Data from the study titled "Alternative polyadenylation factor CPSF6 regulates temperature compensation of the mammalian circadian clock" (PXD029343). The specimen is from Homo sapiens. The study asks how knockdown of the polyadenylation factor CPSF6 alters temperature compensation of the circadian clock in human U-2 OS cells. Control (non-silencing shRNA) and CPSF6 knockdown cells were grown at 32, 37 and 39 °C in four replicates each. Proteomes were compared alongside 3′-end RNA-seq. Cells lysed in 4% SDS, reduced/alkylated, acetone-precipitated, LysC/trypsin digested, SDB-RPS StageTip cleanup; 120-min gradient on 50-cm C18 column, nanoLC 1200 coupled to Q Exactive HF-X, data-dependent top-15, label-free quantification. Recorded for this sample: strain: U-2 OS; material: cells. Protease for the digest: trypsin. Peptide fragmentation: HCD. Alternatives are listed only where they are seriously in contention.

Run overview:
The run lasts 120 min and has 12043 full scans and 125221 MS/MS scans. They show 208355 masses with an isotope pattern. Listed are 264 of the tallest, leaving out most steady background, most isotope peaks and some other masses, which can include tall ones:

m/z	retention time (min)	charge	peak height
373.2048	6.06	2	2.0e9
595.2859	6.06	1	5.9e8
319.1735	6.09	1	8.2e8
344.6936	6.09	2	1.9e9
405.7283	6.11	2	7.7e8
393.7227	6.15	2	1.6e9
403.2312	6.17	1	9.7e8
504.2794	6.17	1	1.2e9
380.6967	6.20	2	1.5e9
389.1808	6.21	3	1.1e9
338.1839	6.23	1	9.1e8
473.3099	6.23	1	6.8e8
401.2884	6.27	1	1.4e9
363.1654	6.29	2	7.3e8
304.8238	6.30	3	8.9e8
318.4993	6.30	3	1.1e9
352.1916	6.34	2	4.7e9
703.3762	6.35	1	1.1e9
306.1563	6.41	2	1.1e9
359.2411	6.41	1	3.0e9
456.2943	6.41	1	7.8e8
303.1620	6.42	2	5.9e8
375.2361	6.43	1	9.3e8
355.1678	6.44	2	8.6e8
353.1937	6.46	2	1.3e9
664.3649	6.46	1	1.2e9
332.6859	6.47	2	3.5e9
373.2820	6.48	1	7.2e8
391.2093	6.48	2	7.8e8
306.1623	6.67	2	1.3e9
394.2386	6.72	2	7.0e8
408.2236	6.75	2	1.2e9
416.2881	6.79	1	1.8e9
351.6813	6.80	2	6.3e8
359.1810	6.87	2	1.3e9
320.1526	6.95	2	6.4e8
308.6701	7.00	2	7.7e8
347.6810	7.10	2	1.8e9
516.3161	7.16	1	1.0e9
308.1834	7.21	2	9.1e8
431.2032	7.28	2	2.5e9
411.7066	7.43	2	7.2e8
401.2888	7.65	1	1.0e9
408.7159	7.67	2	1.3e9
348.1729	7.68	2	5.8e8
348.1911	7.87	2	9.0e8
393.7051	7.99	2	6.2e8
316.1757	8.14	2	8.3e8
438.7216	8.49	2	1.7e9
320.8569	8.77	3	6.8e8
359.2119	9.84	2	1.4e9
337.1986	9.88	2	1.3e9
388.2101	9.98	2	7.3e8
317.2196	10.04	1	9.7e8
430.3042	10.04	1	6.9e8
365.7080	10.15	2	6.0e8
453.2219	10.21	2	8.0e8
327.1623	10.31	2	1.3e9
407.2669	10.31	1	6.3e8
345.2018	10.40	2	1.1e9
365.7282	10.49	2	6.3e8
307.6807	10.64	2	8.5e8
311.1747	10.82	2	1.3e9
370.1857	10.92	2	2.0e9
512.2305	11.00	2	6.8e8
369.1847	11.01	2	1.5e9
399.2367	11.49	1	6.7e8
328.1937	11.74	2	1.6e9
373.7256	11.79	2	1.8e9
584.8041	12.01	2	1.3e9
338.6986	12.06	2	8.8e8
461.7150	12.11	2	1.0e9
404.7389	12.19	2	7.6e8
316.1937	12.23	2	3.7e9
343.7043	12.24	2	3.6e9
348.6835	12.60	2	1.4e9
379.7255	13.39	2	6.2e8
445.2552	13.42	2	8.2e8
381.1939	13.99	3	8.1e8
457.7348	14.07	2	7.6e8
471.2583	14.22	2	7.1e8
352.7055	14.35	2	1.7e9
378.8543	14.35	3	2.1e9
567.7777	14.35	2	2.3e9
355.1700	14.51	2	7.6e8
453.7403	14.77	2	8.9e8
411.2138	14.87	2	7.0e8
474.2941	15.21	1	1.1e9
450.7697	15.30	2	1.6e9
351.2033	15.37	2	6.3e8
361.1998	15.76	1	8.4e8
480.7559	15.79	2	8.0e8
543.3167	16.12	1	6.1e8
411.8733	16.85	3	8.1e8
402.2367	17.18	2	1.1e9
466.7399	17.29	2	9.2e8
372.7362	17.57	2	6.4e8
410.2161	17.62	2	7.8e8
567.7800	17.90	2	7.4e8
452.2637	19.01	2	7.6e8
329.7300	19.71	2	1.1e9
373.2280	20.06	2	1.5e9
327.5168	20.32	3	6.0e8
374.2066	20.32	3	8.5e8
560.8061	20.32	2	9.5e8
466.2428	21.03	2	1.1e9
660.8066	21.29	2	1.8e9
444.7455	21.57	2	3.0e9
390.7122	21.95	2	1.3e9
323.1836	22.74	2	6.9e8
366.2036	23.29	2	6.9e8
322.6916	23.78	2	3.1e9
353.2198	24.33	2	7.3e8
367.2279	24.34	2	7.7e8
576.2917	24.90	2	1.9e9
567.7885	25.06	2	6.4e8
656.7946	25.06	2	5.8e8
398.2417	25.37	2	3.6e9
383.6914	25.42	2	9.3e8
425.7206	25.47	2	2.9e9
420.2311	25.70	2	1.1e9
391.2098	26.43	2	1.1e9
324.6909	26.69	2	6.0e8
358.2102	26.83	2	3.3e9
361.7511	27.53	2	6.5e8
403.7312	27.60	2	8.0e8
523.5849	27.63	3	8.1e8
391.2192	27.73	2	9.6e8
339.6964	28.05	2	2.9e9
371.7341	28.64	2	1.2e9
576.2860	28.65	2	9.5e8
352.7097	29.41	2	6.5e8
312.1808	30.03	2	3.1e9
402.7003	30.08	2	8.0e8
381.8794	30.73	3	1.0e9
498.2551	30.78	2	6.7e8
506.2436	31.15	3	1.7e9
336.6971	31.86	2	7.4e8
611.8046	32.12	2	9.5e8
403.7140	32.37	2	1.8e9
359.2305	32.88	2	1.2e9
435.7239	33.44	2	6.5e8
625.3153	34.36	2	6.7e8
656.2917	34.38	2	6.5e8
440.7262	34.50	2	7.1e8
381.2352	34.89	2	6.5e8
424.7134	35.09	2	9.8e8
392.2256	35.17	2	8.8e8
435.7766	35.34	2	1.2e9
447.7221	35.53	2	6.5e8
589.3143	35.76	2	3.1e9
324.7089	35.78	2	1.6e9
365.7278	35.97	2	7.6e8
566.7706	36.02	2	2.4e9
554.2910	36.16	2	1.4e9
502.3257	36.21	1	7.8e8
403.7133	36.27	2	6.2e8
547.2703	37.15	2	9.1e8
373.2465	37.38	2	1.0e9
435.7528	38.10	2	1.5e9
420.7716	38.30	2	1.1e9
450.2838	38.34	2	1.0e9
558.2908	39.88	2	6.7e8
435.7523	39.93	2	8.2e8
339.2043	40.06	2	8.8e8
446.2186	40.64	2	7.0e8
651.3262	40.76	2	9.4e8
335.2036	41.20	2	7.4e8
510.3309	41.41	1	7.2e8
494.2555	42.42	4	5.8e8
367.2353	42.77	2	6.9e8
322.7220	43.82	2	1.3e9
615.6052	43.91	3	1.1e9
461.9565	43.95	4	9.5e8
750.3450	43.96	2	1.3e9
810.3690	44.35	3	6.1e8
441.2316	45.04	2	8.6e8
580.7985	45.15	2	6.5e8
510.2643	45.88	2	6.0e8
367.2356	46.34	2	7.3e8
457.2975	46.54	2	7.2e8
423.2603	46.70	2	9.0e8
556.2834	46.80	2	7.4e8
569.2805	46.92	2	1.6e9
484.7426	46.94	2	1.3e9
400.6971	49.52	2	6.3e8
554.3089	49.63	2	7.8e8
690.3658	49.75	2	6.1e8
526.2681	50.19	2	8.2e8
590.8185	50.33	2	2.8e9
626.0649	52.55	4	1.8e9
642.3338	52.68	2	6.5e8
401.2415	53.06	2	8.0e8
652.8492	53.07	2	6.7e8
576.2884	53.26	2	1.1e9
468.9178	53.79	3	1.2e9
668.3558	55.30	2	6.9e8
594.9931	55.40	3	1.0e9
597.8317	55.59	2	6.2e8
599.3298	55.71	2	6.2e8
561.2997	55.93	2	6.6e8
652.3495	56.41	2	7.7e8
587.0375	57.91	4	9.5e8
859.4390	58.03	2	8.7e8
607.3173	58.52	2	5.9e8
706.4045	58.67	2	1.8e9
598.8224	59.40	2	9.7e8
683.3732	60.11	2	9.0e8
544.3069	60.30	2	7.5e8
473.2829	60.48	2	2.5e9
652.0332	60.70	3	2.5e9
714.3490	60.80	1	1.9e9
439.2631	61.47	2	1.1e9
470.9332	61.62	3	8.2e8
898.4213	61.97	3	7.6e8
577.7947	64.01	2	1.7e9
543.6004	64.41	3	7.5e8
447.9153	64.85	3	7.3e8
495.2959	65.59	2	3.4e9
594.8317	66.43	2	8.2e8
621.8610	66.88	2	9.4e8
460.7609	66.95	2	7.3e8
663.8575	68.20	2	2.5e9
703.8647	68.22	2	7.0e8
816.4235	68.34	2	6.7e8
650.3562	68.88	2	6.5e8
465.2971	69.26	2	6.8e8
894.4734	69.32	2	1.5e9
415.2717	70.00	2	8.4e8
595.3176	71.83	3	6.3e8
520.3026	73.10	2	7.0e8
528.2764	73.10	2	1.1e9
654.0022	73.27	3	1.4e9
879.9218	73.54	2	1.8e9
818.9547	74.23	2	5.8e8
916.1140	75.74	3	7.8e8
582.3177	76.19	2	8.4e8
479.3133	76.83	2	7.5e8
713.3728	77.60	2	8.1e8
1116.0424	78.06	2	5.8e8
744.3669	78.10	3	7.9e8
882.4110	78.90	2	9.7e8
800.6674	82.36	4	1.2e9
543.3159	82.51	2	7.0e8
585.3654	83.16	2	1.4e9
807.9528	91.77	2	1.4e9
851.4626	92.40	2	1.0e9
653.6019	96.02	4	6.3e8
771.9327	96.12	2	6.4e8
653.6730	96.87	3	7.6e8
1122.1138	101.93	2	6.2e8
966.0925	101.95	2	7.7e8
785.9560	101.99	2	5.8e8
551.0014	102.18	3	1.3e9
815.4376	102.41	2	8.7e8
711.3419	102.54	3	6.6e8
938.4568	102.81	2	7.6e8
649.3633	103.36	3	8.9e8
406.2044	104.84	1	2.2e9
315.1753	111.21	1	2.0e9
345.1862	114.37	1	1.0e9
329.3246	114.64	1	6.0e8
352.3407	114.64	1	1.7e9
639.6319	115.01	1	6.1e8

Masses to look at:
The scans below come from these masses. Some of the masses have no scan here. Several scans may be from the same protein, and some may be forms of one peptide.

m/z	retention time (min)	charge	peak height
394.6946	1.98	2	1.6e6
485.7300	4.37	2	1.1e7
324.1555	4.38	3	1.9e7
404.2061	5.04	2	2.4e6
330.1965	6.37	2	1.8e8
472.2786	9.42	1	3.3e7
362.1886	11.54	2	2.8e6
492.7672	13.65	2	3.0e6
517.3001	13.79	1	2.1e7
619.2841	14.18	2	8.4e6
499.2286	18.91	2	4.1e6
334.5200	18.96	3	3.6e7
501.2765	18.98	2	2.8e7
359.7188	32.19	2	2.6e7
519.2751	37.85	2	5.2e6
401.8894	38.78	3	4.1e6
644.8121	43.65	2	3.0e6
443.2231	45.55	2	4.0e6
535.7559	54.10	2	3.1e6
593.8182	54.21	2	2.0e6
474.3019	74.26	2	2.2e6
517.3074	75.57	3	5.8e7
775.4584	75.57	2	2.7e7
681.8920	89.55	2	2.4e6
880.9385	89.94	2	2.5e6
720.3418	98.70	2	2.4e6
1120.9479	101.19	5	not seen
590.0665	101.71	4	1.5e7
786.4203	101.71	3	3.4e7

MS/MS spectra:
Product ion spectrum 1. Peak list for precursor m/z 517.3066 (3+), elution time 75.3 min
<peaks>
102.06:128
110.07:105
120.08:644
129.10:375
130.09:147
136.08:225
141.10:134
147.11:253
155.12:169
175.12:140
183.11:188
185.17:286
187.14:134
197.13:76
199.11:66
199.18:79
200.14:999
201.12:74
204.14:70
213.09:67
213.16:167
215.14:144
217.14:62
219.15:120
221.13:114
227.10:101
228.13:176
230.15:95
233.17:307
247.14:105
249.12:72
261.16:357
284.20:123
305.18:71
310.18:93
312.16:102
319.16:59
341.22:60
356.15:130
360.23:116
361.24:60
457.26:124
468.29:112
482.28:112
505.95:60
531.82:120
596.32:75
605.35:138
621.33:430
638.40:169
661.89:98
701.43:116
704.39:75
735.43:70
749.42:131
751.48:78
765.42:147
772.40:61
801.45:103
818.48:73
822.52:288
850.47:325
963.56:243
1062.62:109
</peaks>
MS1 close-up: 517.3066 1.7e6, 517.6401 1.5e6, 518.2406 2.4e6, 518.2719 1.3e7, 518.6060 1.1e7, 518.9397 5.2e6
Explained peaks:
147.11	y1
310.18	y2
621.33	y5
749.42	y6
850.47	y7
963.56	y8
482.28	y8 2+
1062.62	y9
531.82	y9 2+
605.35	y10 2+
661.89	y11 2+
228.13	b2
341.22	b3
129.10	y1-H2O
130.09	y1-NH3
200.14	a2
185.17	int(VI-CO)
187.14	int(IT-CO)
197.13	int(IT-H2O)
213.09	int(PD)
213.16	int(VI)
215.14	int(IT)
219.15	int(FV-CO)
230.15	int(TK)
233.17	int(LF-CO)
247.14	int(FV)
261.16	int(LF)
312.16	int(PDV)
120.08	imm(F)
136.08	imm(Y)
ID: NILFVITKPDVYK (99%)
Protein: Nascent polypeptide-associated complex subunit alpha (NACA, Q13765) (or a close relative)

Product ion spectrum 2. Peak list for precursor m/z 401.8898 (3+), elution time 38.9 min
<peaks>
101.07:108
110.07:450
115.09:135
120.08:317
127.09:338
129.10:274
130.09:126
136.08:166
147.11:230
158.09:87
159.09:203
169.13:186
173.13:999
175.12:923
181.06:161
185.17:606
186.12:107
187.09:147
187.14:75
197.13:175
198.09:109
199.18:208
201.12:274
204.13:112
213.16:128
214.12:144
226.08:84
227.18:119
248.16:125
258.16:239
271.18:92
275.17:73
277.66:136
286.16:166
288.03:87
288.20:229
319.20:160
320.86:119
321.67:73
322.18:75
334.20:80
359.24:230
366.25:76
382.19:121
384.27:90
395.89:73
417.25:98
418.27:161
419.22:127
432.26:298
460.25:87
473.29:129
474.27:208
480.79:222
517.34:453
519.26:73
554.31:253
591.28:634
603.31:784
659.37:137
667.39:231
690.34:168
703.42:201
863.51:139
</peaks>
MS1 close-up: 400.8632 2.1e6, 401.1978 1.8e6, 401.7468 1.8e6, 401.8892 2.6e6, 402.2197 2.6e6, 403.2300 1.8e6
Explained peaks:
175.12	y1
288.20	y2
417.25	y3
554.31	y4
277.66	y4 2+
667.39	y5
334.20	y5 2+
863.51	y7
432.26	y7 2+
480.79	y8 2+
320.86	y8 3+
158.09	y1-NH3
271.18	y2-NH3
226.08	b2-H2O
519.26	b5-H2O
101.07	a1
395.89	prec-H2O 3+
110.07	imm(H)
ID: QDPPVIHELR (99%)
Protein: DnaJ homolog subfamily B member 4 (DNAJB4, Q9UDY4)

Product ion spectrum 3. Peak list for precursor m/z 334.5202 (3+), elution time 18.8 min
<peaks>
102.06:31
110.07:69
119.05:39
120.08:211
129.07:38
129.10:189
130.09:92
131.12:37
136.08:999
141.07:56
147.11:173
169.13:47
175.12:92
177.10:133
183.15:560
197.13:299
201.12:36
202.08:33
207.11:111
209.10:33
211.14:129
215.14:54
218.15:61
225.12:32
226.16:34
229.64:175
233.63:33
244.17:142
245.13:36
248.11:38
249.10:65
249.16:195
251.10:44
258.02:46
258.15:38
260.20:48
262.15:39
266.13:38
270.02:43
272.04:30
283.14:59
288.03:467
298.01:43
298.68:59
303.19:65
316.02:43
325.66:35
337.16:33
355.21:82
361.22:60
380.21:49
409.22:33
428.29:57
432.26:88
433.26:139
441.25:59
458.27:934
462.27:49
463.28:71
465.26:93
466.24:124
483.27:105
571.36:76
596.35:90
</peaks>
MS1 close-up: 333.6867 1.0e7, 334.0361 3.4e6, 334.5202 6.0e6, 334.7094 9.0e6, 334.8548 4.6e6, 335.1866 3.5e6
Explained peaks:
147.11	y1
218.15	y2
355.21	y3
483.27	y4
596.35	y5
298.68	y5 2+
380.21	y6 2+
129.10	y1-H2O
130.09	y1-NH3
201.12	y2-NH3
465.26	y4-H2O
466.24	y4-NH3
233.63	y4-NH3 2+
225.12	b2-H2O
102.06	a1
215.14	a2
337.16	int(QHA)
110.07	imm(H)
136.08	imm(Y)
ID: ELYIQHAK (99%)
Protein: Transcription factor A, mitochondrial (TFAM, Q00059)

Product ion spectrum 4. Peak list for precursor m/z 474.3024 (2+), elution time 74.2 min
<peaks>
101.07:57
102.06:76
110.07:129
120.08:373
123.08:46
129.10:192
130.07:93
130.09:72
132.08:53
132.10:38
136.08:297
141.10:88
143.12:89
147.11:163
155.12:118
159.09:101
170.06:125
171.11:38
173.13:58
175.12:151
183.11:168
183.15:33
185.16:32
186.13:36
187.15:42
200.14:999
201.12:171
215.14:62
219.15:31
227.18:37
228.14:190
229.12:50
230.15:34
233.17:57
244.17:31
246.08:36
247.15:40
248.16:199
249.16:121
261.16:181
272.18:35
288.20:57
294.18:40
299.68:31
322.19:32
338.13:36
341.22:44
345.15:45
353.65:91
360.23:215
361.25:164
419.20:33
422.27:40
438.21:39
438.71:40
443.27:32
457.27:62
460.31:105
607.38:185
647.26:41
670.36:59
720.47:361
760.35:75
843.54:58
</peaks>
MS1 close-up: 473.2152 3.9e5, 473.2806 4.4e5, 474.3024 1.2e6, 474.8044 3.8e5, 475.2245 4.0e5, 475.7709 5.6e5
Compared with scan 1, the neutral mass is about 602.31 Da lighter. Shared peaks include scan 1's b2, b3 and y1. Moved by the same mass: scan 1's y7 to 248.16 (y2 here), y8 to 361.25 (y3 here), y9 to 460.31 (y4 here).
Explained peaks:
147.11	y1
248.16	y2
361.25	y3
460.31	y4
607.38	y5
720.47	y6
228.14	b2
341.22	b3
129.10	y1-H2O
130.09	y1-NH3
230.15	y2-H2O
200.14	a2
187.15	int(IT-CO)
215.14	int(IT)
219.15	int(FV-CO)
227.18	int(IL)
233.17	int(LF-CO)
247.15	int(FV)
261.16	int(LF)
360.23	int(LFV)
120.08	imm(F)
ID: NILFVITK (99%)
Protein: Nascent polypeptide-associated complex subunit alpha (NACA, Q13765) (or a close relative)

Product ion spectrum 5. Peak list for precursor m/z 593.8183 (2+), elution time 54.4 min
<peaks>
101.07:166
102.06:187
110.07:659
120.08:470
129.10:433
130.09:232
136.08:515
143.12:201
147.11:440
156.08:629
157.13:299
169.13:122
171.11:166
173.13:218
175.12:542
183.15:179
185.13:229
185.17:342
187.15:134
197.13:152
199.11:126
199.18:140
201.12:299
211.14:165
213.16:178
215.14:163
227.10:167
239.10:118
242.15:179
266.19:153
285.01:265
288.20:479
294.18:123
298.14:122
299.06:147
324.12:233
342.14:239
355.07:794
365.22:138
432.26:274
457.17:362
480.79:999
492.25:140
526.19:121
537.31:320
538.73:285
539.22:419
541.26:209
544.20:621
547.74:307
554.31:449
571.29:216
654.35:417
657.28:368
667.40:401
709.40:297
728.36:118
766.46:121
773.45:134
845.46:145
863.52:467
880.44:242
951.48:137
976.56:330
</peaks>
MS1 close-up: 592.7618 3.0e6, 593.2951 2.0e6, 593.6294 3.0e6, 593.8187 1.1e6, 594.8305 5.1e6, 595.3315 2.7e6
Against scan 2, the neutral mass is about 17.03 Da lighter. The peaks in common include that scan's y1, y2, y4, y5, y7, y7 2+ and y8 2+.
Explained peaks:
175.12	y1
288.20	y2
554.31	y4
667.40	y5
766.46	y6
863.52	y7
432.26	y7 2+
480.79	y8 2+
324.12	b3
294.18	int(PPV)
101.07	imm(Q)
102.06	imm(E)
110.07	imm(H)
ID: (-17.03)-QDPPVIHELR (99%)
Protein: DnaJ homolog subfamily B member 4 (DNAJB4, Q9UDY4)

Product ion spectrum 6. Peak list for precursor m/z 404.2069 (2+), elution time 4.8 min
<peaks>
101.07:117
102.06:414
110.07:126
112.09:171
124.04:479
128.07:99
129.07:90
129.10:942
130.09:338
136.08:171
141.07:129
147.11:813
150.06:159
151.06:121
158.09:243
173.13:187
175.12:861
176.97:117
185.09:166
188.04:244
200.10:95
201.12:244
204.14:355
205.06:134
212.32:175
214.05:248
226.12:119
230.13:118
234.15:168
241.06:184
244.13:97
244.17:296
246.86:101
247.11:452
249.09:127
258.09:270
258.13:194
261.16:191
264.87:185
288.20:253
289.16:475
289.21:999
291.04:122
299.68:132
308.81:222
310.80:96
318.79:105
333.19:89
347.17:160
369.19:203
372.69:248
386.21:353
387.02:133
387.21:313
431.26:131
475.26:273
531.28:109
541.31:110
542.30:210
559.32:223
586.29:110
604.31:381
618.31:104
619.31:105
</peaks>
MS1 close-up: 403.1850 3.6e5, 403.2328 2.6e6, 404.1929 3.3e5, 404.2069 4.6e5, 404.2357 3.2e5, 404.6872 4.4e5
Explained peaks:
147.11	y1
261.16	y2
431.26	y4
559.32	y5
249.09	b2
129.10	y1-H2O
130.09	y1-NH3
244.13	y2-NH3
542.30	y5-NH3
185.09	b2-CH4SO
101.07	imm(Q)
ID: TM(+15.99)QAVNK (90%)
Protein: Charged multivesicular body protein 2b (CHMP2B, Q9UQN3)

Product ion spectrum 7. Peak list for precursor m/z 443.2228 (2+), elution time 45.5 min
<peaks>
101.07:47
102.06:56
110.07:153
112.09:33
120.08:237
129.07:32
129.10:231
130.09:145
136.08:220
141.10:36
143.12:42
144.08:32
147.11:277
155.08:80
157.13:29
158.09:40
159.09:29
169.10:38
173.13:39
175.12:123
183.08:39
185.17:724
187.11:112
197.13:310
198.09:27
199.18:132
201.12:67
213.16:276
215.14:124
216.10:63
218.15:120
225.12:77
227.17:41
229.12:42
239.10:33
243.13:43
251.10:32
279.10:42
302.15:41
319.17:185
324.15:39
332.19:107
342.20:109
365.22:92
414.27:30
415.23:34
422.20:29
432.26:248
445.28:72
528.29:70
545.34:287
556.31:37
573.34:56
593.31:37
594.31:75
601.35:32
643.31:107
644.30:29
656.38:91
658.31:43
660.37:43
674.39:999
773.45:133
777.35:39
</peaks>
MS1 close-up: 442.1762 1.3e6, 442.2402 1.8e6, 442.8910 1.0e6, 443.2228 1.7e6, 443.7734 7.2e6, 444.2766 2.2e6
Explained peaks:
147.11	y1
218.15	y2
365.22	y3
528.29	y4
643.31	y5
243.13	b2
129.10	y1-H2O
130.09	y1-NH3
201.12	y2-NH3
225.12	b2-H2O
102.06	a1
215.14	a2
120.08	imm(F)
136.08	imm(Y)
ID: ELDYFAK (80%); ELYDFAK (5%); another sequence or form (15%)
Protein: Phosphoglycerate kinase 2 (PGK2, P07205), if the peptide is right
Probable co-eluting peptide: LVEIIGSR, charge 2, m/z 443.77; its peaks: y1 175.12, b2 213.16, y3 319.17, b3 342.20, y4 432.26, y5 545.34, y6 674.39, y7 773.45

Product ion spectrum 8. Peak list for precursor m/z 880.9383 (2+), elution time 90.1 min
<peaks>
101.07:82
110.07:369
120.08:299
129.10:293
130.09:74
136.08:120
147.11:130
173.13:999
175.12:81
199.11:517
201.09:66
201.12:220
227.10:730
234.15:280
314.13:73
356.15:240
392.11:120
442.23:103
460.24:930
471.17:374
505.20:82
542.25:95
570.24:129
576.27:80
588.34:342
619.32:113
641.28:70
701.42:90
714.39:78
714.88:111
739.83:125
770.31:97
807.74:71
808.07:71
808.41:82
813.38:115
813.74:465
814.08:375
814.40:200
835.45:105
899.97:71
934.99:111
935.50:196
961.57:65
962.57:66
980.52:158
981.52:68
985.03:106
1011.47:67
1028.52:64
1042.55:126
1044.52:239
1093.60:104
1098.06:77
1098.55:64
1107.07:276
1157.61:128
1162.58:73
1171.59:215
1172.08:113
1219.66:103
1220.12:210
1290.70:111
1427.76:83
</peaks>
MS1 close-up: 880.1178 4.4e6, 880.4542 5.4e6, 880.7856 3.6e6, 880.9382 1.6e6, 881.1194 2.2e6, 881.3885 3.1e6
Explained peaks:
147.11	y1
1044.52	y10
1157.61	y11
129.10	y1-H2O
130.09	y1-NH3
813.38	b8-H2O
120.08	imm(F)
136.08	imm(Y)
ID: VN(+0.98)EM(+15.99)IIGGGMAYTFLK (50%); another sequence or form (50%)
Protein: Phosphoglycerate kinase 2 (PGK2, P07205), if the peptide is right

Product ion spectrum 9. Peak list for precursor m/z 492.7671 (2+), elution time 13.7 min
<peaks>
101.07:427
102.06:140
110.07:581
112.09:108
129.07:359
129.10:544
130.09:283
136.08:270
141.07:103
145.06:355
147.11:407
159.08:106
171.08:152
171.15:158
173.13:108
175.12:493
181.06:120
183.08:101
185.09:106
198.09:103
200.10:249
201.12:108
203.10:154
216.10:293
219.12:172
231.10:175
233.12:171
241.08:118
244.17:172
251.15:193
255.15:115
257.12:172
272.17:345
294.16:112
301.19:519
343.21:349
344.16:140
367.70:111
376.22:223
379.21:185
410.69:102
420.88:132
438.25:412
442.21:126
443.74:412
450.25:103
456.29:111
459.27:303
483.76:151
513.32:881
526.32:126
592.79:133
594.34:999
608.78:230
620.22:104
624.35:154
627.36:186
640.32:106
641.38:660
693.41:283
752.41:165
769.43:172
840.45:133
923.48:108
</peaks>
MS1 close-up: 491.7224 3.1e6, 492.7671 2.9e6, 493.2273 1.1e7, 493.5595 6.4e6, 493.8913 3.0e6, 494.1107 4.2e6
Explained peaks:
175.12	y1
272.17	y2
343.21	y3
456.29	y4
513.32	y5
641.38	y6
769.43	y7
145.06	b2
216.10	b3
344.16	b4
255.15	y2-NH3
624.35	y6-NH3
752.41	y7-NH3
198.09	b3-H2O
483.76	prec-H2O 2+
257.12	int(GAQ)
101.07	imm(Q)
112.09	imm(R-NH3)
ID: SGAQQGLAPR (99%)
Protein: Coiled-coil domain-containing protein 9B (CCDC9B, Q6ZUT6)

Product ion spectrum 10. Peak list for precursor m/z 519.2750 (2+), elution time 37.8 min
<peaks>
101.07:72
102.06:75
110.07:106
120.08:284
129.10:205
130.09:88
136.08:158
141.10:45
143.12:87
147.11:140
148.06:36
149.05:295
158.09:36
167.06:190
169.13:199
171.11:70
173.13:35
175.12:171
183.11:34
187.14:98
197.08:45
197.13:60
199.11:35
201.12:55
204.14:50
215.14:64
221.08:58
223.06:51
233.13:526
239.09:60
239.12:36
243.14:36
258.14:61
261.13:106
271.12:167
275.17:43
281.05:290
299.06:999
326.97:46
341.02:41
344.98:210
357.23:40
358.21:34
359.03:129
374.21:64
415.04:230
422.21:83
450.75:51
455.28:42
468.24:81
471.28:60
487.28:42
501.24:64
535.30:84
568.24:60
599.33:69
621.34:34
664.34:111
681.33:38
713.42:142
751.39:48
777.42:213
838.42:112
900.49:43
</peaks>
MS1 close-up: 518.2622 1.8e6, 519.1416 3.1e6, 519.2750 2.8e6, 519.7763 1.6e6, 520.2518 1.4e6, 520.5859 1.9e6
Explained peaks:
147.11	y1
275.17	y2
422.21	y3
535.30	y4
664.34	y5
777.42	y6
261.13	b2
374.21	b3
129.10	y1-H2O
130.09	y1-NH3
258.14	y2-NH3
358.21	y3-CH4SO
713.42	y6-CH4SO
197.13	b2-CH4SO
233.13	a2
101.07	imm(Q)
102.06	imm(E)
ID: M(+15.99)ILEIM(+15.99)QK (99%)
Protein: Insulin-like growth factor 2 mRNA-binding protein 2 (IGF2BP2, Q9Y6M1)

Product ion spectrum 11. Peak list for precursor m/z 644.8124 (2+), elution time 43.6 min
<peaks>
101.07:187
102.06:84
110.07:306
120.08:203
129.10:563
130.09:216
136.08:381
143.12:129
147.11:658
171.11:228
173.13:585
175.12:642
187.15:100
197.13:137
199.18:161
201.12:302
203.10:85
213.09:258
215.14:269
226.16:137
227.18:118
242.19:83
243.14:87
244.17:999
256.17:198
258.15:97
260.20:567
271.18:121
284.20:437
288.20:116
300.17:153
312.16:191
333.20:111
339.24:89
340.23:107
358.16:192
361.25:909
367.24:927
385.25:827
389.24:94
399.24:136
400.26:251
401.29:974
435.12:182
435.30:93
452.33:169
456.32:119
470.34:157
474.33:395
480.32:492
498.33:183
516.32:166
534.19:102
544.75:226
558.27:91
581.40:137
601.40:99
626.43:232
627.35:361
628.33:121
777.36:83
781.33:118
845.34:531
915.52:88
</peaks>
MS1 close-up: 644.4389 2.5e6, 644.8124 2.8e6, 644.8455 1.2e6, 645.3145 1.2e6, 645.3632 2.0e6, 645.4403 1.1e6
Explained peaks:
147.11	y1
244.17	y2
544.75	y10 2+
201.12	b2
129.10	y1-H2O
130.09	y1-NH3
226.16	y2-H2O
173.13	a2
ID: SLPDVVM(+15.99)N(+0.98)GDPK (60%); another sequence or form (40%)
Protein: Cysteine desulfurase (NFS1, Q9Y697), if the peptide is right

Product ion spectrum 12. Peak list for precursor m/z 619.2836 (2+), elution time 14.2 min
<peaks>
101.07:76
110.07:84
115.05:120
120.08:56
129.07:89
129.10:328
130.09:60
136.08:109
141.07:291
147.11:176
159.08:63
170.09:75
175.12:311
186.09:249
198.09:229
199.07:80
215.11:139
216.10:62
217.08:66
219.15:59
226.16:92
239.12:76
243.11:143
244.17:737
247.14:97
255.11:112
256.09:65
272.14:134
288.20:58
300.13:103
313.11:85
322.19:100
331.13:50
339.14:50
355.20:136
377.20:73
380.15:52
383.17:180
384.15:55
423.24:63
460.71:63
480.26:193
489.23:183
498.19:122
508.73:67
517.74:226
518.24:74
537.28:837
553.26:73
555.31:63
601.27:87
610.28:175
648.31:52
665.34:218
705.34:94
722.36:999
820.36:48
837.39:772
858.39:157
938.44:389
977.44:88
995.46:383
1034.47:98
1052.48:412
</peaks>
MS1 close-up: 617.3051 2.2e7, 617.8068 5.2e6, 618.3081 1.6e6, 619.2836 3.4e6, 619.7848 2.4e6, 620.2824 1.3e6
Explained peaks:
175.12	y1
322.19	y2
423.24	y3
480.26	y4
537.28	y5
665.34	y6
722.36	y7
837.39	y8
938.44	y9
995.46	y10
1052.48	y11
115.05	b2
186.09	b3
243.11	b4
300.13	b5
648.31	y6-NH3
705.34	y7-NH3
820.36	y8-NH3
460.71	y9-H2O 2+
977.44	y10-H2O
489.23	y10-H2O 2+
1034.47	y11-H2O
517.74	y11-H2O 2+
518.24	y11-NH3 2+
553.26	y12-H2O 2+
383.17	b6-H2O
498.19	b7-H2O
215.11	a4
272.14	a5
610.28	prec-H2O 2+
129.07	int(GA)
141.07	int(GT-H2O)
159.08	int(GT)
198.09	int(GGT-H2O)
199.07	int(TD-H2O)
216.10	int(GGT)
217.08	int(TD)
331.13	int(GGTD)
101.07	imm(Q)
120.08	imm(F)
ID: GGAGGTDGQGGTFR (99%)
Protein: DnaJ homolog subfamily B member 4 (DNAJB4, Q9UDY4)

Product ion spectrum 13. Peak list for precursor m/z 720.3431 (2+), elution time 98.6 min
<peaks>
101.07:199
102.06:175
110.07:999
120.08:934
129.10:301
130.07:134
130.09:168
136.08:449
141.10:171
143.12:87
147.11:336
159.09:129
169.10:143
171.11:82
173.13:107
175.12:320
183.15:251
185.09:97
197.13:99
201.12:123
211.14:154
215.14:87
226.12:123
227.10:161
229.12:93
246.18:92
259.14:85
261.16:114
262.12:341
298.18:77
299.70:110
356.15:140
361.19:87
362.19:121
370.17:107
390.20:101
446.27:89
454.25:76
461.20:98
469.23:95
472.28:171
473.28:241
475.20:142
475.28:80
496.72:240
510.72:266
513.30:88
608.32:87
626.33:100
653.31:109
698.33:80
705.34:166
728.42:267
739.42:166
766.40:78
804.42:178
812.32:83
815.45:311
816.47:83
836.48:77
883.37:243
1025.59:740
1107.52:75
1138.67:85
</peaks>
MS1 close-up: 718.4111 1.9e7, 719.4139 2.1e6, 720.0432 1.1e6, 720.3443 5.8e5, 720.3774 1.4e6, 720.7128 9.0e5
Explained peaks: nothing assigned
ID: none found

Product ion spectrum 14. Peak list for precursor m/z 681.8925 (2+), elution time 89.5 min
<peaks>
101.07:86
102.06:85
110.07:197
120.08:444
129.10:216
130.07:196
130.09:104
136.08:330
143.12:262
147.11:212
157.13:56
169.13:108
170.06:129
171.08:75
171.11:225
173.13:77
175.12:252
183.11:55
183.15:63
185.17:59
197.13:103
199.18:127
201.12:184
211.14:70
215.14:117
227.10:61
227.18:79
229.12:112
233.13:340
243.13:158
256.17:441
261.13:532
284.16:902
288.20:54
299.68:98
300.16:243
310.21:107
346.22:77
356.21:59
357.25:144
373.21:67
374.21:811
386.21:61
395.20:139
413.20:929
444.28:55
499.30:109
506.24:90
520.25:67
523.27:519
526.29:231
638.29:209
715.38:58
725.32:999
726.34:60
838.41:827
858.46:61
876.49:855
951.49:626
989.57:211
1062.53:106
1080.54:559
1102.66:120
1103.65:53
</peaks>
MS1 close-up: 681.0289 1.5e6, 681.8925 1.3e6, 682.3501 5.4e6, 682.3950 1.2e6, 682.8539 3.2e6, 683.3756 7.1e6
Explained peaks:
175.12	y1
374.21	y3
876.49	b7
989.57	b8
858.46	b7-H2O
101.07	imm(Q)
102.06	imm(E)
136.08	imm(Y)
ID: KYLEDVKLQAR (35%); another sequence or form (65%)
Protein: Hamartin (TSC1, Q92574), if the peptide is right

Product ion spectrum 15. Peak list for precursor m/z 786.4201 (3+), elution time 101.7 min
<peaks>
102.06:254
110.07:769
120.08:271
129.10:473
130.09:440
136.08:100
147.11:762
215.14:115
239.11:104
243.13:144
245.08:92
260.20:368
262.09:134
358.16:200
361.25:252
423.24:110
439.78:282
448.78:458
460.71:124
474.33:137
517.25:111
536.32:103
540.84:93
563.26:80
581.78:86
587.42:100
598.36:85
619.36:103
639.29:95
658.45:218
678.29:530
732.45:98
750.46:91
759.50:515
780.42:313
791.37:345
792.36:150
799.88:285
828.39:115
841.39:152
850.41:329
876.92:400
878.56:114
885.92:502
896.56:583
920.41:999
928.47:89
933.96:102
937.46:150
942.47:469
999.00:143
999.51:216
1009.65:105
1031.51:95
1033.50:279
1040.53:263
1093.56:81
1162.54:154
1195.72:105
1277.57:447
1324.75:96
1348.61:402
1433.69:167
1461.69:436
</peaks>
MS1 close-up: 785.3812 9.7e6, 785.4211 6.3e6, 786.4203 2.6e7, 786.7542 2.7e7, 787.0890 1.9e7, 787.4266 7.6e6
Explained peaks:
147.11	y1
260.20	y2
361.25	y3
474.33	y4
587.42	y5
658.45	y6
759.50	y7
896.56	y8
448.78	y8 2+
1009.65	y9
540.84	y10 2+
1195.72	y11
598.36	y11 2+
1324.75	y12
563.26	b4
678.29	b5
791.37	b6
920.41	b7
460.71	b7 2+
1033.50	b8
517.25	b8 2+
1162.54	b9
581.78	b9 2+
1277.57	b10
639.29	b10 2+
1348.61	b11
1461.69	b12
799.88	b13 2+
850.41	b14 2+
885.92	b15 2+
942.47	b16 2+
999.00	b17 2+
129.10	y1-H2O
130.09	y1-NH3
439.78	y8-H2O 2+
841.39	b14-H2O 2+
876.92	b15-H2O 2+
1040.53	b18-H2O 2+
1433.69	a12
780.42	prec-H2O 3+
215.14	int(LT)
239.11	int(HT)
243.13	int(LE)
245.08	int(ED)
358.16	int(EDL)
423.24	int(AIHT)
102.06	imm(E)
110.07	imm(H)
136.08	imm(Y)
999.51	b17 2+ M+1
ID: RYNEDLELEDAIHTAILTLK (99%)
Protein: Proteasome subunit alpha type-2 (PSMA2, P25787)

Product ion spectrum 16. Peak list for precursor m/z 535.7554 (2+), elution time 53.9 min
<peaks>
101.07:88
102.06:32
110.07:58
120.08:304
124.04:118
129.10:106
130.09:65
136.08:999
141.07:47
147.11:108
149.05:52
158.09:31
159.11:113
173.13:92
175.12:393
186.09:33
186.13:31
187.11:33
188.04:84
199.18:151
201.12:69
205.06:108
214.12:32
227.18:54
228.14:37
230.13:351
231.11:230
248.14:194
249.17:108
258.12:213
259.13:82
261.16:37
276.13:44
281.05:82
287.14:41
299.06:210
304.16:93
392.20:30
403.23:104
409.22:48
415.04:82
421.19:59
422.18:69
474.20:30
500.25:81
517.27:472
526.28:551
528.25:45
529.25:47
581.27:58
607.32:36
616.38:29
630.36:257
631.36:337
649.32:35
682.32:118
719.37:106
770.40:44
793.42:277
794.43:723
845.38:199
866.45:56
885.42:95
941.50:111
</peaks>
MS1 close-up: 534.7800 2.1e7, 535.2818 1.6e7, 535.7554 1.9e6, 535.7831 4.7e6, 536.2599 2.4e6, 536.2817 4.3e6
Explained peaks:
147.11	y1
719.37	y6
866.45	y7
205.06	b2
129.10	y1-H2O
130.09	y1-NH3
141.07	b2-CH4SO
120.08	imm(F)
ID: GM(+15.99)FPDNFVK (90%)
Protein: CD2-associated protein (CD2AP, Q9Y5K6)
Probable co-eluting peptide: QFYINVER, charge 2, m/z 534.78; its peaks: y1 175.12, b2 276.13, y2 304.16, y3 403.23, y4 517.27, y5 630.36, y6 793.42

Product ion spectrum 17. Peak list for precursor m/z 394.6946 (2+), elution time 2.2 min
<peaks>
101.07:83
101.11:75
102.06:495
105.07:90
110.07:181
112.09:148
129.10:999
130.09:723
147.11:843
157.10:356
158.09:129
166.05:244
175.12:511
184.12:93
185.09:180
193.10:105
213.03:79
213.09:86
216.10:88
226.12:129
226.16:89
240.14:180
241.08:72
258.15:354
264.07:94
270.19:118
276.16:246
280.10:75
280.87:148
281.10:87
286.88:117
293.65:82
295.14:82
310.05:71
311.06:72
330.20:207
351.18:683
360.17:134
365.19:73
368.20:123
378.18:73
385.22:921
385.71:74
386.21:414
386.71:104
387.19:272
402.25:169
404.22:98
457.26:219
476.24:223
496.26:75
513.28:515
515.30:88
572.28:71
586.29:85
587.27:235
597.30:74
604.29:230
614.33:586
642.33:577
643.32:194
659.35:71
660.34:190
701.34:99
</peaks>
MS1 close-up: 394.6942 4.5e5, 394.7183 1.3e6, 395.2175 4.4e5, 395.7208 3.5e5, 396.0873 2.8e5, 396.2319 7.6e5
Explained peaks:
147.11	y1
276.16	y2
476.24	y4
604.29	y5
701.34	y6
351.18	y6 2+
185.09	b2
129.10	y1-H2O
130.09	y1-NH3
258.15	y2-H2O
387.19	y3-H2O
586.29	y5-H2O
587.27	y5-NH3
293.65	y5-H2O 2+
295.14	b3-H2O
157.10	a2
101.07	imm(Q)
101.11	imm(K)
102.06	imm(E)
ID: SPQAEEK (95%)
Protein: DnaJ homolog subfamily B member 4 (DNAJB4, Q9UDY4)

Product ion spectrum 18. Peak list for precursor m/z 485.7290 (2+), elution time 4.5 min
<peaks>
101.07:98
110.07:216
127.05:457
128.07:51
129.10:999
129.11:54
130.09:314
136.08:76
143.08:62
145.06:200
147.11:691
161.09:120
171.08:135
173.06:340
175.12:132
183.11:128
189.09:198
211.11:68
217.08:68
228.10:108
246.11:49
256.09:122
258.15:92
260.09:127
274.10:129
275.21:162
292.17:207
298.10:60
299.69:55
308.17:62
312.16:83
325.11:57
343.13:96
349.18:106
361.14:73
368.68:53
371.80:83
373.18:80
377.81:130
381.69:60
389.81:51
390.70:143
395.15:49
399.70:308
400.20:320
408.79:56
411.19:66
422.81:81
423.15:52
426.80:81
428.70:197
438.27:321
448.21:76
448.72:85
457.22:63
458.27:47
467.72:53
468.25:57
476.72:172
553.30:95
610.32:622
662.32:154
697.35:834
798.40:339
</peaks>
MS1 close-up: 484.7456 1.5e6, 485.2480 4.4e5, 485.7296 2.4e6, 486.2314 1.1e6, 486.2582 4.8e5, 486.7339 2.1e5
Explained peaks:
147.11	y1
275.21	y2
438.27	y3
553.30	y4
610.32	y5
697.35	y6
349.18	y6 2+
798.40	y7
399.70	y7 2+
457.22	y8 2+
173.06	b2
274.10	b3
361.14	b4
129.10	y1-H2O
130.09	y1-NH3
390.70	y7-H2O 2+
448.21	y8-H2O 2+
256.09	b3-H2O
343.13	b4-H2O
145.06	a2
246.11	a3
476.72	prec-H2O 2+
161.09	int(TS-CO)
171.08	int(TS-H2O)
189.09	int(TS)
217.08	int(DT)
260.09	int(SGD)
292.17	int(YK)
423.15	int(SGDY)
136.08	imm(Y)
448.72	y8-H2O 2+ M+1
ID: GDTSGDYKK (99%)
Protein: Annexin A5 (ANXA5, P08758)

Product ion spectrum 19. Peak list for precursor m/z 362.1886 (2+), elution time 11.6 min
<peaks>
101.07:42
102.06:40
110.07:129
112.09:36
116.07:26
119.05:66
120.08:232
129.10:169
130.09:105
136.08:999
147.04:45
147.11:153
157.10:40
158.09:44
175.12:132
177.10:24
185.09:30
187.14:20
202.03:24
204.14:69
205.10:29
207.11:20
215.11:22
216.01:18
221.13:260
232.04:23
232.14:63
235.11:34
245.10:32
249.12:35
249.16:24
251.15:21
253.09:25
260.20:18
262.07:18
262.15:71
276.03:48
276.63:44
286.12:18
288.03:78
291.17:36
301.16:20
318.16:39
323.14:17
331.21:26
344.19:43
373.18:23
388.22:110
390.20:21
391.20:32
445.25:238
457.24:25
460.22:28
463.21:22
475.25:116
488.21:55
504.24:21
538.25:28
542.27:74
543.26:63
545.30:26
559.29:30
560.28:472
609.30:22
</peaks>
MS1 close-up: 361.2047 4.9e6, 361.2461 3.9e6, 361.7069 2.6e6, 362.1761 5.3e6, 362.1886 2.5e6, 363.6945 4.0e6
Explained peaks:
147.11	y1
204.14	y2
291.17	y3
388.22	y4
475.25	y5
249.12	b2
129.10	y1-H2O
130.09	y1-NH3
457.24	y5-H2O
221.13	a2
120.08	imm(F)
ID: TFSPSGK (98%)
Protein: Proteasome subunit alpha type-2 (PSMA2, P25787)

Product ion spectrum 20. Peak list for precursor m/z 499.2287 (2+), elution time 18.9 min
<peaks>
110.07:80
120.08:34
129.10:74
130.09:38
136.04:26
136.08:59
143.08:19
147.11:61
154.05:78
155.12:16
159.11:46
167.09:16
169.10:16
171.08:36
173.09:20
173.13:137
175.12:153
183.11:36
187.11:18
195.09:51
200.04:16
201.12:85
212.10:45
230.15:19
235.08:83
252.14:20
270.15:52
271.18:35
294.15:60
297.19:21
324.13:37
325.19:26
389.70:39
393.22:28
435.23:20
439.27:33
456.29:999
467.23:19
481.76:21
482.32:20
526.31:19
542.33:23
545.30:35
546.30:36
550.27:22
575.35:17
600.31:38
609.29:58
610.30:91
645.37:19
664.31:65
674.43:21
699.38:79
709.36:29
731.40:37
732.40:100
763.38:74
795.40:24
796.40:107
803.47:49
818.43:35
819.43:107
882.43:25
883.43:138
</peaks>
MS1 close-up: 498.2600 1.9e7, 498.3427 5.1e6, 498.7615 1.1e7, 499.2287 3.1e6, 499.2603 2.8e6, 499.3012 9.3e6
Explained peaks:
175.12	y1
550.27	y4
664.31	y5
763.38	y6
235.08	b2
600.31	y5-CH4SO
699.38	y6-CH4SO
171.08	b2-CH4SO
270.15	b3-CH4SO
467.23	prec-CH4SO 2+
ID: SM(+15.99)VNLM(+15.99)DR (90%)
Protein: Calpain-1 catalytic subunit (CAPN1, P07384)

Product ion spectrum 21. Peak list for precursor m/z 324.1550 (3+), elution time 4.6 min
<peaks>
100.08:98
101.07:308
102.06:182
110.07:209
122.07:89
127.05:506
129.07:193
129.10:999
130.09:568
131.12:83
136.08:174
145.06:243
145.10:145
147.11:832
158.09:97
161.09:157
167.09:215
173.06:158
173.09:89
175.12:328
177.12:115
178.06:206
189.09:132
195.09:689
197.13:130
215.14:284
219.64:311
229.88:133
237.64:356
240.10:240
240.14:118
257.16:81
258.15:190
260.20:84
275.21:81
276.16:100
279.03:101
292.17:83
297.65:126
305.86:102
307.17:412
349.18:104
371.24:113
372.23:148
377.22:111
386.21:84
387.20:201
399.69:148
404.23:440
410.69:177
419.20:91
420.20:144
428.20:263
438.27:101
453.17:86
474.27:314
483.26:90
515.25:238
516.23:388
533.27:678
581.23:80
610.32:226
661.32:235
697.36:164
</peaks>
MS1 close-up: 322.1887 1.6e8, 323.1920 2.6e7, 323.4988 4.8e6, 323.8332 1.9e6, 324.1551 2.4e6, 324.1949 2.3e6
Same neutral mass as scan 18, in a different charge state and at about the same time. Shared peaks include that scan's b2, y1, y2, y3, y5, y6 and y6 2+.
Explained peaks:
147.11	y1
275.21	y2
438.27	y3
219.64	y3 2+
610.32	y5
697.36	y6
349.18	y6 2+
173.06	b2
129.10	y1-H2O
130.09	y1-NH3
145.06	a2
136.08	imm(Y)
ID: GDTSGDYKK (99%)
Protein: Annexin A5 (ANXA5, P08758)

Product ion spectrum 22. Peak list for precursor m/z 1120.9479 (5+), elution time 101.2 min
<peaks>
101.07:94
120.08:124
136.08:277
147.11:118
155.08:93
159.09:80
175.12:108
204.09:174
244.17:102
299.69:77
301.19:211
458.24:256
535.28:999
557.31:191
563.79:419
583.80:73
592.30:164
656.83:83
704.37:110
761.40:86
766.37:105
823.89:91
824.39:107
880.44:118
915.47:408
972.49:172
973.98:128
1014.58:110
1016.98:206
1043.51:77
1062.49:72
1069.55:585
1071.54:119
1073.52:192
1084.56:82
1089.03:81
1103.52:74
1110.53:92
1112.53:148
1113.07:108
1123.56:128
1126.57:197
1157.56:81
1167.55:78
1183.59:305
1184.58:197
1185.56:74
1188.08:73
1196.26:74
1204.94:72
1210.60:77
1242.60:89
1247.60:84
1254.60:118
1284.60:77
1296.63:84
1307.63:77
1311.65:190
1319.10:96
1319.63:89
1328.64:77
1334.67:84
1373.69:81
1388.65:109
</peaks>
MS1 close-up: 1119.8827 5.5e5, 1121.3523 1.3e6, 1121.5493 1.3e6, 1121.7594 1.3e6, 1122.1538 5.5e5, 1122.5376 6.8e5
Explained peaks: nothing assigned
ID: not identified

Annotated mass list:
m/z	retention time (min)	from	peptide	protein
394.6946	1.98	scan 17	SPQAEEK	DNAJB4
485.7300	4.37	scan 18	GDTSGDYKK	ANXA5
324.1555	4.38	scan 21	GDTSGDYKK	ANXA5
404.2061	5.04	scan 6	TM(+15.99)QAVNK	CHMP2B
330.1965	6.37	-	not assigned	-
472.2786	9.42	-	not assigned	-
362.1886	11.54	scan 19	TFSPSGK	PSMA2
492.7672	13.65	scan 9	SGAQQGLAPR	CCDC9B
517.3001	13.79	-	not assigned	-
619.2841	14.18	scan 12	GGAGGTDGQGGTFR	DNAJB4
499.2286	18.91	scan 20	SM(+15.99)VNLM(+15.99)DR	CAPN1
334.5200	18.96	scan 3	ELYIQHAK	TFAM
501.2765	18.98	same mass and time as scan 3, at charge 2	ELYIQHAK	TFAM
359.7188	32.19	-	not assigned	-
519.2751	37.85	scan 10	M(+15.99)ILEIM(+15.99)QK	IGF2BP2
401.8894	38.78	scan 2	QDPPVIHELR	DNAJB4
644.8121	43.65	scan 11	SLPDVVM(+15.99)N(+0.98)GDPK (uncertain)	NFS1, if the peptide is right
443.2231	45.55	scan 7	ELDYFAK (uncertain)	PGK2, if the peptide is right
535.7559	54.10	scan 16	GM(+15.99)FPDNFVK	CD2AP
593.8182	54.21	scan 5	(-17.03)-QDPPVIHELR	DNAJB4
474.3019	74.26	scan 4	NILFVITK	NACA (or a close relative)
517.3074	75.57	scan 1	NILFVITKPDVYK	NACA (or a close relative)
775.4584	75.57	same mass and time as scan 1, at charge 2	NILFVITKPDVYK	NACA (or a close relative)
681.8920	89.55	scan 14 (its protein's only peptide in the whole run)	KYLEDVKLQAR (only a guess)	TSC1, if the peptide is right (rests on one peptide)
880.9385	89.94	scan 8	VN(+0.98)EM(+15.99)IIGGGMAYTFLK (only a guess)	PGK2, if the peptide is right
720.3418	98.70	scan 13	not assigned	-
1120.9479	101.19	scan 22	not assigned	-
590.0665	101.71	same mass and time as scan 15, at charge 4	RYNEDLELEDAIHTAILTLK	PSMA2
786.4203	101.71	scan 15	RYNEDLELEDAIHTAILTLK	PSMA2

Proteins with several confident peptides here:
- Scans 1 and 4: 2 peptides of Nascent polypeptide-associated complex subunit alpha (NACA, Q13765). These scans cover residues 101-113 of its 215 residues. Each could also come from a close relative.
- Scans 2, 5, 12 and 17: 3 peptides of DnaJ homolog subfamily B member 4 (DNAJB4, Q9UDY4). These scans cover residues 38-44, 74-87 and 156-165 of its 337 residues.
- Scans 15 and 19: 2 peptides of Proteasome subunit alpha type-2 (PSMA2, P25787). These scans cover residues 12-18 and 177-196 of its 234 residues.